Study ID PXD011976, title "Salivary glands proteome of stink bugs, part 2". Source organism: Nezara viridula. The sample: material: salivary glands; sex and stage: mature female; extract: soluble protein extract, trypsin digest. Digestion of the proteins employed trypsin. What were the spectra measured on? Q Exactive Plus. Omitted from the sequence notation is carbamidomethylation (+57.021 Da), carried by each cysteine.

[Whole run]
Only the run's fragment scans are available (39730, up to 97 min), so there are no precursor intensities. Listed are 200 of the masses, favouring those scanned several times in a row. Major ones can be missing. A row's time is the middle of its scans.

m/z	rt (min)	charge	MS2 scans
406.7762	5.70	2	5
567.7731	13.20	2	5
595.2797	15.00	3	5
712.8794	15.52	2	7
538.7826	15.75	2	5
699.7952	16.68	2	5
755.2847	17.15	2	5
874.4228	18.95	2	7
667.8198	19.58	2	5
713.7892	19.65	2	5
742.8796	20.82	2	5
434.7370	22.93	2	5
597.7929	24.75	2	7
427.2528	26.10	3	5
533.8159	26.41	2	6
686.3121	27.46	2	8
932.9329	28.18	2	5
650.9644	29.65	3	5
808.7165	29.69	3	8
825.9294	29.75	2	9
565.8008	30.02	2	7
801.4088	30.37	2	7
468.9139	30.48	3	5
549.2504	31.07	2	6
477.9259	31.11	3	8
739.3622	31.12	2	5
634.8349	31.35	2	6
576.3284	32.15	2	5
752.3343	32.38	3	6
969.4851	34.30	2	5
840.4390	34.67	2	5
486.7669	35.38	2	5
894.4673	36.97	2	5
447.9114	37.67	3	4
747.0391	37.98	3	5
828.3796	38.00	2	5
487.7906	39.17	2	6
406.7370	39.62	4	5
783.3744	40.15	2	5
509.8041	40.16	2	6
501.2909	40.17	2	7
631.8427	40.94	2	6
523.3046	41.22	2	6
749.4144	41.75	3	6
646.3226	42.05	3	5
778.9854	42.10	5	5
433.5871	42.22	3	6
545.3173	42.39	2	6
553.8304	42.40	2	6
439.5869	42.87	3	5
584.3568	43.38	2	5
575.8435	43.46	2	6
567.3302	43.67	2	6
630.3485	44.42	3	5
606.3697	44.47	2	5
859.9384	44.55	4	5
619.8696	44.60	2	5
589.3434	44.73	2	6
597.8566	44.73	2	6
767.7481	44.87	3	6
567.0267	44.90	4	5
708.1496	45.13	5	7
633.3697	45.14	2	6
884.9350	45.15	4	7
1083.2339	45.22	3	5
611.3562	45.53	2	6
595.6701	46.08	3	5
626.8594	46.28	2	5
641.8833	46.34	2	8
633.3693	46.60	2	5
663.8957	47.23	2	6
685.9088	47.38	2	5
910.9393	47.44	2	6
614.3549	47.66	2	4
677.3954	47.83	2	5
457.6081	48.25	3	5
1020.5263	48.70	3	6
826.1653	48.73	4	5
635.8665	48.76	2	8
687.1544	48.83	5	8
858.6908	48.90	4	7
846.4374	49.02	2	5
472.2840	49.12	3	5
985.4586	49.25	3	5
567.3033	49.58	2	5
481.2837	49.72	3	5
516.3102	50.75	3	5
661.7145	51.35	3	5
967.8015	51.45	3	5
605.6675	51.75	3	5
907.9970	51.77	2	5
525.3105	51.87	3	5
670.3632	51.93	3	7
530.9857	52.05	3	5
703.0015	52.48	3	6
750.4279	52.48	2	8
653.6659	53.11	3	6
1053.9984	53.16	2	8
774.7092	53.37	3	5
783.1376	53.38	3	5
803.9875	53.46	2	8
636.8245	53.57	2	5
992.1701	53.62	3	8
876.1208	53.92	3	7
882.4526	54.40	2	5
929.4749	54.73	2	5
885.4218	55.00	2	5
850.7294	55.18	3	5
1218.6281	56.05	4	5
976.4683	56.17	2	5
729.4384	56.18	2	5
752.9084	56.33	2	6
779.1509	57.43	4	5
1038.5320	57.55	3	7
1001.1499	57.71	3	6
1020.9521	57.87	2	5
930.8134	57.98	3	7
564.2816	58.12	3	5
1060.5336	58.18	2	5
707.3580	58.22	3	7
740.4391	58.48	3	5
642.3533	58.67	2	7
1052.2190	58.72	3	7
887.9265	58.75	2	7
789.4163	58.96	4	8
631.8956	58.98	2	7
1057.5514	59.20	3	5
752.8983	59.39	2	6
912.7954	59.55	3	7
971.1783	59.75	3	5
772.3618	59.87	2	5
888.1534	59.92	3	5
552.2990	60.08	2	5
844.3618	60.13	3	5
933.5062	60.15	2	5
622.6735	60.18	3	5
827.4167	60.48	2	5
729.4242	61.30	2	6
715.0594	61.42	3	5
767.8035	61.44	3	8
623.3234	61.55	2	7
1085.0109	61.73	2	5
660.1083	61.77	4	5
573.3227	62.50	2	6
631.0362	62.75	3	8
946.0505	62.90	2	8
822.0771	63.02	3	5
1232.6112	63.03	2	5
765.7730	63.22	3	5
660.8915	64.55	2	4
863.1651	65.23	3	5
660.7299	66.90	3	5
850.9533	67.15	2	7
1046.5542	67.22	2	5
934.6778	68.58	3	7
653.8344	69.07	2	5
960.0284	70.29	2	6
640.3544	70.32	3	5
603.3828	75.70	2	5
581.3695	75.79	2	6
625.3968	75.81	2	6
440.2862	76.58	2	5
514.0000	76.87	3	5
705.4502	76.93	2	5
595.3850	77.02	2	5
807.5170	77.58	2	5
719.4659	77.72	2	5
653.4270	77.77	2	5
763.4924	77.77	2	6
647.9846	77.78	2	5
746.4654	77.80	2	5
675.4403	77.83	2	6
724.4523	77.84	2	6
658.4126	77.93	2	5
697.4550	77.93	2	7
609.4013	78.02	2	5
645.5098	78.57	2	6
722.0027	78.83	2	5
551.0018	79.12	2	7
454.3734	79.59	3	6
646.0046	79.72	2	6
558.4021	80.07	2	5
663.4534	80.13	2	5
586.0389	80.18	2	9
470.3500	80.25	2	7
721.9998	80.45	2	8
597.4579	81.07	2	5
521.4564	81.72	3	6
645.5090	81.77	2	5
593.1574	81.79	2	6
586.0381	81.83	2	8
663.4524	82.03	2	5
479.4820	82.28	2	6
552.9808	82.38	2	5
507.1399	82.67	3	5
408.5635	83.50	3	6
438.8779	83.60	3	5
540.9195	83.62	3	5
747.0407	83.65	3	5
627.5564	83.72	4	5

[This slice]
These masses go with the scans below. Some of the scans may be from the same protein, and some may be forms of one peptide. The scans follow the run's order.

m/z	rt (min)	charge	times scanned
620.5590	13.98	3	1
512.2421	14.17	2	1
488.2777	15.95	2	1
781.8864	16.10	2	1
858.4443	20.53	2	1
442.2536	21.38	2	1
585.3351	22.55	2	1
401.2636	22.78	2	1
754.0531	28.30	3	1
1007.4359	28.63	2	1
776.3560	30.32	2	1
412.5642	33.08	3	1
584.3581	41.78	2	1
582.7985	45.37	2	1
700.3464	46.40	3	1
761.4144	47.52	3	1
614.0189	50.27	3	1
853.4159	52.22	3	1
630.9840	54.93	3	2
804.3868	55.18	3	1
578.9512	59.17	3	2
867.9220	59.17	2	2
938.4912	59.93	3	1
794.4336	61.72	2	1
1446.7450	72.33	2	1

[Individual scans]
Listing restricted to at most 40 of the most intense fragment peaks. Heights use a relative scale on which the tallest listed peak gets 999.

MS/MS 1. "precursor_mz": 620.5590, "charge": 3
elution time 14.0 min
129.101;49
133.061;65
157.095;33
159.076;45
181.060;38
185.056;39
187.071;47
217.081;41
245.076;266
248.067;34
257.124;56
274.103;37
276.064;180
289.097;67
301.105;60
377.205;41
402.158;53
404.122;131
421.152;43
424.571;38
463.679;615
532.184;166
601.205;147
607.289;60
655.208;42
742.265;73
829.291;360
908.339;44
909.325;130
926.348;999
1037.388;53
Matched peaks: -
Peptide call: no peptide assigned

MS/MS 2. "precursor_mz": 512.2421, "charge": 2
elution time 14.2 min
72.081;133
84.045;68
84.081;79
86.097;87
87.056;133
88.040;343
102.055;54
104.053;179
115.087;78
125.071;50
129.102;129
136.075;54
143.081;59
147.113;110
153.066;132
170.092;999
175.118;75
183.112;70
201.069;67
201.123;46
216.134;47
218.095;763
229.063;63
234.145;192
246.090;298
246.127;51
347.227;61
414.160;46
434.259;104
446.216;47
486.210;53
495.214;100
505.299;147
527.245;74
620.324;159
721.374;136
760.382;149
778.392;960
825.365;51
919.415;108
Matched peaks:
84.081 → immonium K-17
86.097 → immonium L/I
87.056 → a1
88.040 → immonium D
104.053 → immonium M
129.102 → y1-18
147.113 → y1
183.112 → int(SI-18)
201.123 → int(SI)
216.134 → y2-18
218.095 → a2
229.063 → b2-17
234.145 → y2
246.090 → b2
347.227 → y3
434.259 → y4
446.216 → y9-18^2
505.299 → y5
620.324 → y6
721.374 → y7
760.382 → y8-18
778.392 → y8
Peptide call: NMGTDASISK
Probability correct: 0.99
Runners-up: none in contention

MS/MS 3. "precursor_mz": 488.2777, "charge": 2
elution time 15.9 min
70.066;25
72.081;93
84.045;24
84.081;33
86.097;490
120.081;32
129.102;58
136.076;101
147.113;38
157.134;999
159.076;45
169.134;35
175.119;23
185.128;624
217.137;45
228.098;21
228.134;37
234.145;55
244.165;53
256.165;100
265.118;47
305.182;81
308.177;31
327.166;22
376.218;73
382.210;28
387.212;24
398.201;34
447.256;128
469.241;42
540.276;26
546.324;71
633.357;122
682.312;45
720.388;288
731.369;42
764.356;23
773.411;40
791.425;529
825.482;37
Matched peaks:
72.081 → immonium V
84.081 → immonium K-17
86.097 → immonium L/I
129.102 → y1-18
147.113 → y1
157.134 → a2
159.076 → int(AS)
185.128 → b2
234.145 → y2
256.165 → b3
305.182 → y3
308.177 → y7-18^2
376.218 → y4
387.212 → y9-18^2
447.256 → y5
546.324 → y6
633.357 → y7
720.388 → y8
773.411 → y9-18
791.425 → y9
Peptide call: ALASSVAAASK
Probability correct: 0.99
Runners-up: none in contention

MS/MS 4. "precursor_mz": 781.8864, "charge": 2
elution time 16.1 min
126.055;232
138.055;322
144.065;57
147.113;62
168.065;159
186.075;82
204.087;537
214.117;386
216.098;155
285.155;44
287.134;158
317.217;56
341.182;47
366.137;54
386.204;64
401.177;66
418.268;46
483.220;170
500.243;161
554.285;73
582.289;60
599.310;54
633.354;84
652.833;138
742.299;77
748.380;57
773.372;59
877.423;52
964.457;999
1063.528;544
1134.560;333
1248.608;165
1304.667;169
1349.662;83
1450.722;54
Matched peaks:
147.113 → y1
214.117 → b2
216.098 → int(NT)
285.155 → int(NAV)
287.134 → int(TNA)
317.217 → y3
386.204 → int(TNAV)
401.177 → int(NTNA)
418.268 → y4
483.220 → b5-17
500.243 → b5
582.289 → b6-17
599.310 → b6
633.354 → y6
748.380 → y7
773.372 → p-17^2
877.423 → y8
964.457 → y9
1063.528 → y10
1134.560 → y11
1248.608 → y12
1349.662 → y13
Peptide call: VNTNAVSEDNTTAVK
Probability correct: 0.99
Runners-up: none in contention

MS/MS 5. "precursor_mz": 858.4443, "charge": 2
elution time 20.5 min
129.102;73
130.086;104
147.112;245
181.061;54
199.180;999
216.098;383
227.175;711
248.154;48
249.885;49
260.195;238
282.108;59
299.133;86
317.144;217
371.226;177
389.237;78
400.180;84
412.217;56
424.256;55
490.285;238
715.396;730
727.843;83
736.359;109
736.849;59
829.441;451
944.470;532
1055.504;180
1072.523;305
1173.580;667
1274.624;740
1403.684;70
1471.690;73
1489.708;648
Matched peaks:
129.102 → y1-18
130.086 → y1-17
147.112 → y1
199.180 → a2
216.098 → int(SQ)
227.175 → b2
260.195 → y2
299.133 → int(SQT-18)
317.144 → int(SQT)
371.226 → y3-18
389.237 → y3
424.256 → b4-18
490.285 → y4
715.396 → y6
736.359 → y13-18^2
736.849 → y13-17^2
829.441 → y7
944.470 → y8
1055.504 → y9-17
1072.523 → y9
1173.580 → y10
1274.624 → y11
1471.690 → y13-18
1489.708 → y13
Peptide call: IISQTTQDNPQTELK
Probability correct: 0.99
Runners-up: none in contention

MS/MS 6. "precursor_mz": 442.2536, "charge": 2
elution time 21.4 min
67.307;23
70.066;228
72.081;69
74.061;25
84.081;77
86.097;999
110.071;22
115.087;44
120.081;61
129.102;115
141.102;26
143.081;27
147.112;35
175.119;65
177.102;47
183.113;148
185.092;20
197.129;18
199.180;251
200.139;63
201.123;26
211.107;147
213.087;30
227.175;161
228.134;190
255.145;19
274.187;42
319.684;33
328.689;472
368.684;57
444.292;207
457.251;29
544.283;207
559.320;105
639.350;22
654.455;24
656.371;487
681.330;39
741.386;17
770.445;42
Matched peaks:
70.066 → immonium P
72.081 → immonium V
86.097 → immonium L/I
175.119 → y1
185.092 → int(PD-28)
200.139 → a2
211.107 → b2-17
213.087 → int(PD)
228.134 → b2
274.187 → y2
319.684 → y6-18^2
328.689 → y6^2
444.292 → y4
559.320 → y5
639.350 → y6-17
656.371 → y6
Peptide call: LNPDGIVR
Probability correct: 0.99
Runners-up: none in contention

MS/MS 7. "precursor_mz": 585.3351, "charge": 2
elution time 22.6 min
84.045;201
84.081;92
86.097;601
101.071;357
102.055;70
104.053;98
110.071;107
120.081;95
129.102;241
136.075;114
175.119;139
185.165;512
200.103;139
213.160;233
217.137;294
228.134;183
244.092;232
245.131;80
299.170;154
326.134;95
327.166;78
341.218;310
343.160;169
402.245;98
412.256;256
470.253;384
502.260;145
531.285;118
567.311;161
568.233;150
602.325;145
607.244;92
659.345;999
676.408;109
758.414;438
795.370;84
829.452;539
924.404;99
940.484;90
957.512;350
Matched peaks:
84.045 → immonium E-18
86.097 → immonium L/I
101.071 → immonium Q
102.055 → immonium E
175.119 → y1
185.165 → a2
200.103 → int(QA)
213.160 → b2
228.134 → int(VQ)
299.170 → int(VQA)
341.218 → b3
402.245 → y3
412.256 → b4
470.253 → y9-18^2
531.285 → y4
602.325 → y5
659.345 → y6
758.414 → y7
829.452 → y8
940.484 → y9-17
957.512 → y9
Peptide call: IVQAVGAELNR
Probability correct: 0.99
Runners-up: none in contention

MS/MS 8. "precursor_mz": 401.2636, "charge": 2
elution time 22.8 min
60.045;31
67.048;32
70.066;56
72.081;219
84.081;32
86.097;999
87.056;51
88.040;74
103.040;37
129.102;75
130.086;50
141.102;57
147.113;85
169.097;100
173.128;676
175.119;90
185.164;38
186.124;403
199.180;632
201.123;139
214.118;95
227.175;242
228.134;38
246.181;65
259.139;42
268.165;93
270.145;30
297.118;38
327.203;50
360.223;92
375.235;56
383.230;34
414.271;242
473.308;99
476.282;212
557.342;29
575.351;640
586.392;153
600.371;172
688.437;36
Matched peaks:
72.081 → immonium V
86.097 → immonium L/I
173.128 → int(VT-28)
175.119 → y1
199.180 → a2
201.123 → int(VT)
227.175 → b2
259.139 → y2-17
375.235 → y3
476.282 → y4
557.342 → y5-18
575.351 → y5
688.437 → y6
Peptide call: LIVTVTR
Probability correct: 0.99
Runners-up: none in contention

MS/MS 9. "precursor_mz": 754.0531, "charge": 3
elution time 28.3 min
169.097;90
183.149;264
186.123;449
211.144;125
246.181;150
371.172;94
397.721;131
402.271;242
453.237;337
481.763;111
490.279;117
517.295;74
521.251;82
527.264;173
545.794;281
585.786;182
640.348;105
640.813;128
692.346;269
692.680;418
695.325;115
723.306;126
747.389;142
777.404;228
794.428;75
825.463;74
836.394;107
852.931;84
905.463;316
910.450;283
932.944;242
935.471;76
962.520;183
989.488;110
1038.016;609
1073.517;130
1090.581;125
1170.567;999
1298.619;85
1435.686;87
Matched peaks:
169.097 → b2-17
183.149 → int(PL-28)
186.123 → b2
211.144 → int(PL)
246.181 → y2
371.172 → int(PLC)
402.271 → y4
481.763 → b9^2
517.295 → y5
527.264 → int(PLCGV)
545.794 → b10^2
585.786 → y10^2
640.348 → int(PLCGVI)
640.813 → y11-18^2
692.346 → y18^3
692.680 → y18^3 13C
747.389 → y7
825.463 → b8
852.931 → y15^2
910.450 → y8
932.944 → y16^2
962.520 → b9
989.488 → y17^2
1038.016 → y18^2
1073.517 → y9
1090.581 → b10
1170.567 → y10
1298.619 → y11
1435.686 → y12
Peptide call: GKPLCGVIHQPYYTEDGVVK
Probability correct: 0.99
Runners-up: none in contention

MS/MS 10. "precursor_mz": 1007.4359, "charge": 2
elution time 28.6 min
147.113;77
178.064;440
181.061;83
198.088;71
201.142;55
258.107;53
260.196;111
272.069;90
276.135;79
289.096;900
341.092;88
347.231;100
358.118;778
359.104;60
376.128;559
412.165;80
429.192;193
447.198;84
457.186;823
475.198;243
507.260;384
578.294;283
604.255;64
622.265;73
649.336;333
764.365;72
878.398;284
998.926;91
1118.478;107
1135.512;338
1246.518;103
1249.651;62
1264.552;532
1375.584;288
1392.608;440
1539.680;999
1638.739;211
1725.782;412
Matched peaks:
147.113 → y1
258.107 → int(QE)
260.196 → y2
272.069 → b2-17
276.135 → int(FQ)
289.096 → b2
347.231 → y3
358.118 → b3-18
359.104 → b3-17
376.128 → b3
457.186 → b4-18
475.198 → b4
507.260 → y4
578.294 → y5
604.255 → b5-18
622.265 → b5
649.336 → y6
764.365 → y7
878.398 → y8
998.926 → p-17^2
1118.478 → b9-18
1135.512 → y10
1246.518 → y11-18
1264.552 → y11
1375.584 → y12-17
1392.608 → y12
1539.680 → y13
1638.739 → y14
1725.782 → y15
Peptide call: CQSVFQEQENDAACSLK
Probability correct: 0.99
Runners-up: none in contention

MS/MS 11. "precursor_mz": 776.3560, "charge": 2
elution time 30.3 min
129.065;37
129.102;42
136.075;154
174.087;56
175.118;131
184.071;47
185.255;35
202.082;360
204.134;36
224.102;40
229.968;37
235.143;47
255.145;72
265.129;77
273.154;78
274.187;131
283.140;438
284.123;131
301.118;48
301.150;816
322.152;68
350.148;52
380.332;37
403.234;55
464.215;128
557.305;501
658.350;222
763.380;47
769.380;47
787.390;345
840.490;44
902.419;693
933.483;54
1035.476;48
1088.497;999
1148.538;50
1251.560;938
Matched peaks:
136.075 → immonium Y
174.087 → a2
175.118 → y1
184.071 → b2-18
202.082 → b2
273.154 → a3
274.187 → y2
283.140 → b3-18
284.123 → b3-17
301.150 → b3
322.152 → int(YW-28)
350.148 → int(YW)
464.215 → b4
557.305 → y5
658.350 → y6
769.380 → y7-18
787.390 → y7
902.419 → y8
1088.497 → y9
1251.560 → y10
Peptide call: NSVYWDETPGEVR
Probability correct: 0.99
Runners-up: none in contention

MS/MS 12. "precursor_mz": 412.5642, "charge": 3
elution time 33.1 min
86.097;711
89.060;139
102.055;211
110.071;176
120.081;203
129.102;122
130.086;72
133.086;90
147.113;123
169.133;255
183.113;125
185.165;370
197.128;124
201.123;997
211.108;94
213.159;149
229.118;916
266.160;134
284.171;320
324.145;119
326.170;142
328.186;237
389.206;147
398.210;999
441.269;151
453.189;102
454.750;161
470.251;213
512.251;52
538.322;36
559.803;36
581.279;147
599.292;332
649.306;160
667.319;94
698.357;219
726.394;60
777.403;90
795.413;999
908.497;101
Matched peaks:
86.097 → immonium L/I
102.055 → immonium E
110.071 → immonium H
129.102 → y1-18
130.086 → y1-17
147.113 → y1
169.133 → int(PV-28)
185.165 → int(VL-28)
197.128 → int(PV)
201.123 → a2
211.108 → b2-18
213.159 → int(VL)
229.118 → b2
266.160 → y2-18
284.171 → y2
324.145 → int(WH)
326.170 → int(PVE)
328.186 → b3
389.206 → y6-18^2
398.210 → y6^2
441.269 → b4
453.189 → int(EWH)
454.750 → y7^2
470.251 → y3
512.251 → int(PVEW)
538.322 → b5
559.803 → y9-18^2
581.279 → y4-18
599.292 → y4
649.306 → int(PVEWH)
698.357 → y5
777.403 → y6-18
795.413 → y6
908.497 → y7
Peptide call: VEVLPVEWHK
Probability correct: 0.99
Runners-up: none in contention

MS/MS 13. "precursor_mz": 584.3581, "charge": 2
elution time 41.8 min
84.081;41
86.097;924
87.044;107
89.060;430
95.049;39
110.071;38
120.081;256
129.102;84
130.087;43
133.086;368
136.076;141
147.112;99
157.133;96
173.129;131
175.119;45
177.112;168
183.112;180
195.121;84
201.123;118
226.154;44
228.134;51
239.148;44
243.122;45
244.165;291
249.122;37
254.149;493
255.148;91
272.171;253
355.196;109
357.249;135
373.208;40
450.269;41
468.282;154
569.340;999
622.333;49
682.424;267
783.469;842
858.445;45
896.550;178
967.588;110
Matched peaks:
86.097 → immonium L/I
173.129 → a2
175.119 → y1
183.112 → b2-18
201.123 → b2
244.165 → a3
254.149 → b3-18
255.148 → y2-17
272.171 → y2
373.208 → int(SAIT)
468.282 → b5-18
569.340 → y5
682.424 → y6
896.550 → b9
967.588 → y9
Peptide call: LSAITLPSIPR
Probability correct: 0.99
Runners-up: none in contention

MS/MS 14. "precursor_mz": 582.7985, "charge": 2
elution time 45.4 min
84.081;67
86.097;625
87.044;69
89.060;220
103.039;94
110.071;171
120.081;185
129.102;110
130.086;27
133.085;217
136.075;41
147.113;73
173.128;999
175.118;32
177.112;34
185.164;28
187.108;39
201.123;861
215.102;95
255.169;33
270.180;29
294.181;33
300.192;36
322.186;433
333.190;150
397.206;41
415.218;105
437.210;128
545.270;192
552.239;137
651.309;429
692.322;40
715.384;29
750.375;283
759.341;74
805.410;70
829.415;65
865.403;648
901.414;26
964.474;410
Matched peaks:
86.097 → immonium L/I
120.081 → immonium F
173.128 → a2
175.118 → y1
187.108 → int(VD-28)
201.123 → b2
215.102 → int(VD)
300.192 → b3
322.186 → y2
397.206 → b4-18
415.218 → b4
437.210 → y3
552.239 → y4
651.309 → y5
750.375 → y6
865.403 → y7
964.474 → y8
Peptide call: SLVDVVDDFR
Probability correct: 0.99
Runners-up: none in contention

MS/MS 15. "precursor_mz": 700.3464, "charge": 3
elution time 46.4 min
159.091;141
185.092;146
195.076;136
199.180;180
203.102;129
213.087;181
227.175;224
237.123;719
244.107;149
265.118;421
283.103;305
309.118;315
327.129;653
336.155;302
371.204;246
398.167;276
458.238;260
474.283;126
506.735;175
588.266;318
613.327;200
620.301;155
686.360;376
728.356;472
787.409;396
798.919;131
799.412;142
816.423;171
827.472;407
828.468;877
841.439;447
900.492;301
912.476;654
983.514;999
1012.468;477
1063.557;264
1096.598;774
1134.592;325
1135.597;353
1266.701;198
Matched peaks:
203.102 → a2
213.087 → b2-18
327.129 → b3-18
371.204 → y3
398.167 → b4-18
613.327 → y5
728.356 → y6
798.919 → y15^2
841.439 → y7
912.476 → y8
983.514 → y9
1096.598 → y10
1266.701 → y12
Peptide call: ETNASNDTGIIAAIDEISHK
Probability correct: 0.90
Runners-up: none in contention
Another precursor seems to contribute: TYAYLTPDLWR (2+, m/z 699.86): b2 265.118, b3 336.155, y3 474.283, y5 686.360, y6 787.409, y7 900.492, y8 1063.557, y9 1134.592

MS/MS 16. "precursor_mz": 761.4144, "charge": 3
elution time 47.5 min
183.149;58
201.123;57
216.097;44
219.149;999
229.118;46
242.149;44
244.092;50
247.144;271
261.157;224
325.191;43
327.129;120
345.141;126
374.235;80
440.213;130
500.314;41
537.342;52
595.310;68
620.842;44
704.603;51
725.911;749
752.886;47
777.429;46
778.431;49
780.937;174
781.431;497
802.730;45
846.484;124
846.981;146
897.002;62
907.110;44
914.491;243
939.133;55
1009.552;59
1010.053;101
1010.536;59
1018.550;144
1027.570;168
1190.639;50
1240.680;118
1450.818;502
Matched peaks:
201.123 → int(VE-28)
216.097 → int(NT)
219.149 → a2
229.118 → int(VE)
242.149 → int(LQ)
244.092 → int(EN)
247.144 → b2
261.157 → y3
325.191 → y6^2
327.129 → int(ENT-18)
345.141 → int(ENT)
374.235 → y4
537.342 → int(PINVL)
620.842 → y11^2
725.911 → y13^2
777.429 → y7
781.431 → y14-17^2
846.484 → y15^2
846.981 → y15^2 13C
897.002 → y16^2
914.491 → y8
1009.552 → y18-18^2
1010.053 → y18-18^2 13C
1010.536 → y9-17
1018.550 → y18^2
1027.570 → y9
1240.680 → y11
1450.818 → y13
Peptide call: FVENTLQPINVLHQQFLGGK
Probability correct: 0.99
Runners-up: none in contention

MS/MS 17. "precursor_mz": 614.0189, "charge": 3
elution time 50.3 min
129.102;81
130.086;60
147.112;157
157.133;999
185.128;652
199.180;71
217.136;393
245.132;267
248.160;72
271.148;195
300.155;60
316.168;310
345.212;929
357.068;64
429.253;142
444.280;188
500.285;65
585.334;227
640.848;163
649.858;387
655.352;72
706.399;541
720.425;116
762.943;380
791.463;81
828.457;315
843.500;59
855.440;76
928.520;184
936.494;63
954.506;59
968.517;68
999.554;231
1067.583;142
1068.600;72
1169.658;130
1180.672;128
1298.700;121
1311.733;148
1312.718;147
Matched peaks:
129.102 → y1-18
130.086 → y1-17
147.112 → y1
157.133 → a2
185.128 → b2
217.136 → int(IM-28)
245.132 → int(IM)
248.160 → y2
300.155 → int(IEG)
316.168 → b3
345.212 → y3
429.253 → b4
444.280 → y4
500.285 → y9^2
585.334 → y11^2
640.848 → y12-18^2
649.858 → y12^2
706.399 → y13^2
720.425 → y6
762.943 → y14^2
791.463 → y7
828.457 → y15^2
928.520 → y8
999.554 → y9
1169.658 → y11
1298.700 → y12
Peptide call: AIMLIEGIAHAYIVPTK
Probability correct: 0.99
Runners-up: none in contention

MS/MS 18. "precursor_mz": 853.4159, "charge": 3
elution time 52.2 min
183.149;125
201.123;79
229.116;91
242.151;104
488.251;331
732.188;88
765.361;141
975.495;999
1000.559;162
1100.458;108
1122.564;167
Matched peaks:
201.123 → int(SL)
488.251 → y8^2
765.361 → y6
975.495 → y8
1122.564 → y9
Peptide call: ESLNSSSITSESTLFPLFQNNSR
Probability correct: 0.60
Runners-up: none in contention

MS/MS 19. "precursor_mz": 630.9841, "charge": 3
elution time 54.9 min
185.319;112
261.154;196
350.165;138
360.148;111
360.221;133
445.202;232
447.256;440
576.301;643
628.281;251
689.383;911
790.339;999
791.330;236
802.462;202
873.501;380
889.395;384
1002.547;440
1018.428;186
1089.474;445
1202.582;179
Matched peaks:
261.154 → y3
360.148 → b5^2
360.221 → y4
445.202 → b7^2
447.256 → y5
576.301 → y6
689.383 → y7
790.339 → b6
802.462 → y8
873.501 → y9
889.395 → b7
1002.547 → y10
1018.428 → b8
1089.474 → b9
1202.582 → b10
Peptide call: RWDTCAVEAILESVGGK
Probability correct: 0.99
Runners-up: none in contention

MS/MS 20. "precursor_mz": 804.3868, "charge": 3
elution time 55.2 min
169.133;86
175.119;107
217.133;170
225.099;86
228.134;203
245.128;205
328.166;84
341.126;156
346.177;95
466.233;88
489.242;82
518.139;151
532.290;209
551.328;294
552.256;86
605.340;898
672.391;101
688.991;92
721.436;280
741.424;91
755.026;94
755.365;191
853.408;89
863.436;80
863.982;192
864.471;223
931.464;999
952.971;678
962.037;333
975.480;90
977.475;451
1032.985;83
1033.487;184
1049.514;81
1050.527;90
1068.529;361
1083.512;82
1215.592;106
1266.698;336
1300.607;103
Matched peaks:
175.119 → y1
217.133 → a2
228.134 → int(NI)
245.128 → b2
328.166 → b3-18
346.177 → b3
466.233 → y8^2
605.340 → y5
688.991 → y17^3
755.026 → y19^3
755.365 → y19^3 13C
931.464 → y8
952.971 → y16^2
1032.985 → y17^2
1033.487 → y17^2 13C
1068.529 → y9
1083.512 → y18^2
1215.592 → y10
Peptide call: FPTCPAFFNIFHPNDPVAYR as its M+1 isotope
Probability correct: 0.90
Runners-up: none in contention

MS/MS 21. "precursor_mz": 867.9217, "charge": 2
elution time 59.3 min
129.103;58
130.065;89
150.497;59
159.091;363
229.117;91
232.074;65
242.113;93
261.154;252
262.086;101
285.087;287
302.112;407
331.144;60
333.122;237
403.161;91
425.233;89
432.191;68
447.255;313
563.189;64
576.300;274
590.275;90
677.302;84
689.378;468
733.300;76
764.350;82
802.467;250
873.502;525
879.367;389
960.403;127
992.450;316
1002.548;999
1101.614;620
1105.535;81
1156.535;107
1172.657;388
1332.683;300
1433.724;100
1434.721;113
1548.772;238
Compared with scan 19, the neutral mass is about 156.10 Da lighter. Recurring here: scan 19's y3, y5, y6, y7, y8, y9 and y10. Moved by the same mass: that scan's b7 to 733.300 (b6 here).
Matched peaks:
129.103 → y1-18
159.091 → immonium W
229.117 → int(VE)
232.074 → int(CA)
261.154 → y3
262.086 → int(TC)
302.112 → b2
331.144 → int(CAV)
333.122 → int(TCA)
403.161 → b3
432.191 → int(TCAV)
447.255 → y5
563.189 → b4
576.300 → y6
689.378 → y7
733.300 → b6
802.467 → y8
873.502 → y9
1002.548 → y10
1101.614 → y11
1172.657 → y12
1332.683 → y13
1433.724 → y14
1434.721 → y14 13C
1548.772 → y15
Peptide call: WDTCAVEAILESVGGK
Probability correct: 0.99
Runners-up: none in contention

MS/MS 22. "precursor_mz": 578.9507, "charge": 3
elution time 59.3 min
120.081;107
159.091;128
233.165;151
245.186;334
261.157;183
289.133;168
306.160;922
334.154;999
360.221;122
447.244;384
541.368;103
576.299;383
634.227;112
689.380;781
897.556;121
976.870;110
The same neutral mass as scan 21, in a different charge state and at about the same time. The peaks in common include that scan's y3, y6 and y7.
Matched peaks:
159.091 → immonium W
261.157 → y3
360.221 → y4
576.299 → y6
634.227 → b5
689.380 → y7
Peptide call: WDTCAVEAILESVGGK
Probability correct: 0.90
Runners-up: none in contention

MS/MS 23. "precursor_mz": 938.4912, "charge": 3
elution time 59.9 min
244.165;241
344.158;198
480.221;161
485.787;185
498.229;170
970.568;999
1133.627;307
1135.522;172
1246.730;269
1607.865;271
Matched peaks:
244.165 → y2
485.787 → y8^2
970.568 → y8
1133.627 → y9
1246.730 → y10
1607.865 → y13
Peptide call: MSYLTIGPGTGQPYTIYPQLLFQPK
Probability correct: 0.60
Runners-up: none in contention

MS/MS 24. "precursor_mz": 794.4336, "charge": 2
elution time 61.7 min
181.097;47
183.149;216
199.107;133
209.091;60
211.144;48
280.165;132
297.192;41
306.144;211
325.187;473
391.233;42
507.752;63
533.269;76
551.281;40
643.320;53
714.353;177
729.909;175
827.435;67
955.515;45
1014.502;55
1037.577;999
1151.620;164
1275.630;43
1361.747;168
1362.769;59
Matched peaks:
183.149 → int(PL-28)
199.107 → a2
209.091 → b2-18
211.144 → int(PL)
306.144 → b3-18
325.187 → int(PLN)
533.269 → b5-18
551.281 → b5
643.320 → y5
714.353 → y6
729.909 → y13^2
827.435 → y7
1037.577 → y9
1151.620 → y10
1361.747 → y12
Peptide call: EPPLNPLLASFFSR
Probability correct: 0.99
Runners-up: none in contention

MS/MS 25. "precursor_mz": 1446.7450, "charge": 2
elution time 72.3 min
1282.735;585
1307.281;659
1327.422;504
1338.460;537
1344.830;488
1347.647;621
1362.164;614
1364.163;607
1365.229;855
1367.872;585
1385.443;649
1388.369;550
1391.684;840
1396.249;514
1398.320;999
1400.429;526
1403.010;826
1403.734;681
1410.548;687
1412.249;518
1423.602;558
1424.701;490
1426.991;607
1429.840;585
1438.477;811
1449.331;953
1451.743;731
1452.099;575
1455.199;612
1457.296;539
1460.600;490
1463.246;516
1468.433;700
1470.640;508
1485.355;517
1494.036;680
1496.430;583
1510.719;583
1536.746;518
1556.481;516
Matched peaks: -
Peptide call: no confident match

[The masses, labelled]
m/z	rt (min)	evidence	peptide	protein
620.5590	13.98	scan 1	no label	-
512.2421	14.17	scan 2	NMGTDASISK	Uncharacterized protein (A0A9P0HAI0)
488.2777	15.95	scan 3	ALASSVAAASK	3'(2'),5'-bisphosphate nucleotidase 1 (A0A9P0EHS1)
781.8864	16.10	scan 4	VNTNAVSEDNTTAVK	Serine/threonine-protein phosphatase 6 regulatory subunit 3 (A0A9P0H1R7)
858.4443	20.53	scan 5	IISQTTQDNPQTELK	Uncharacterized protein (A0A9P0HAI0)
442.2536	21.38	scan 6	LNPDGIVR	3'(2'),5'-bisphosphate nucleotidase 1 (A0A9P0EHS1)
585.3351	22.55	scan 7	IVQAVGAELNR	Uncharacterized protein (A0A9P0HAI0)
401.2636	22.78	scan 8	LIVTVTR	3'(2'),5'-bisphosphate nucleotidase 1 (A0A9P0EHS1)
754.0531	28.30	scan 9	GKPLCGVIHQPYYTEDGVVK	3'(2'),5'-bisphosphate nucleotidase 1 (A0A9P0EHS1)
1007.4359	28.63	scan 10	CQSVFQEQENDAACSLK	3'(2'),5'-bisphosphate nucleotidase 1 (A0A9P0EHS1)
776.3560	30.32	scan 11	NSVYWDETPGEVR	Uncharacterized protein (A0A9P0HAI0)
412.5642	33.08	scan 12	VEVLPVEWHK	Uncharacterized protein (A0A9P0HAI0)
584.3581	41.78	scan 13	LSAITLPSIPR	Uncharacterized protein (A0A9P0HAI0)
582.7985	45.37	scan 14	SLVDVVDDFR	Uncharacterized protein (A0A9P0HAI0)
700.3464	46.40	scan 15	ETNASNDTGIIAAIDEISHK	3'(2'),5'-bisphosphate nucleotidase 1 (A0A9P0EHS1)
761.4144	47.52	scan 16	FVENTLQPINVLHQQFLGGK	Serine/threonine-protein phosphatase 6 regulatory subunit 3 (A0A9P0H1R7)
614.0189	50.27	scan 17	AIMLIEGIAHAYIVPTK	3'(2'),5'-bisphosphate nucleotidase 1 (A0A9P0EHS1)
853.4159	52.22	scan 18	ESLNSSSITSESTLFPLFQNNSR (uncertain)	Uncharacterized protein (A0A9P0HAI0), if the peptide is right
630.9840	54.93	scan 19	RWDTCAVEAILESVGGK	3'(2'),5'-bisphosphate nucleotidase 1 (A0A9P0EHS1)
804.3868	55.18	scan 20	FPTCPAFFNIFHPNDPVAYR as its M+1 isotope	Uncharacterized protein (A0A9P0HAI0)
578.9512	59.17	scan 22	WDTCAVEAILESVGGK	3'(2'),5'-bisphosphate nucleotidase 1 (A0A9P0EHS1)
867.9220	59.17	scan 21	WDTCAVEAILESVGGK	3'(2'),5'-bisphosphate nucleotidase 1 (A0A9P0EHS1)
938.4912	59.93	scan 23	MSYLTIGPGTGQPYTIYPQLLFQPK (uncertain)	Uncharacterized protein (A0A9P0HAI0), if the peptide is right
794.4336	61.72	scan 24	EPPLNPLLASFFSR	Serine/threonine-protein phosphatase 6 regulatory subunit 3 (A0A9P0H1R7)
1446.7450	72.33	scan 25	no label	-

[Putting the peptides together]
- Scans 2, 5, 7, 11, 12, 13, 14 and 20: 8 peptides of Uncharacterized protein (NEZAVI_LOCUS8108, A0A9P0HAI0). These scans cover residues 420-434, 617-626, 1141-1153, 1273-1282, 1305-1314, 1325-1335, 1359-1369 and 1493-1512 of its 1713 residues. Scans 18 and 23 may belong here too.
- Scans 3, 6, 8, 9, 10, 15, 17, 19, 21 and 22: 9 peptides of 3'(2'),5'-bisphosphate nucleotidase 1 (NEZAVI_LOCUS4848, A0A9P0EHS1). These scans cover residues 11-21, 143-162, 187-193, 207-214, 222-238, 242-258, 272-291 and 293-309 of its 310 residues.
- Scans 4, 16 and 24: 3 peptides of Serine/threonine-protein phosphatase 6 regulatory subunit 3 (NEZAVI_LOCUS2681, A0A9P0H1R7). These scans cover residues 111-124, 506-525 and 761-775 of its 801 residues.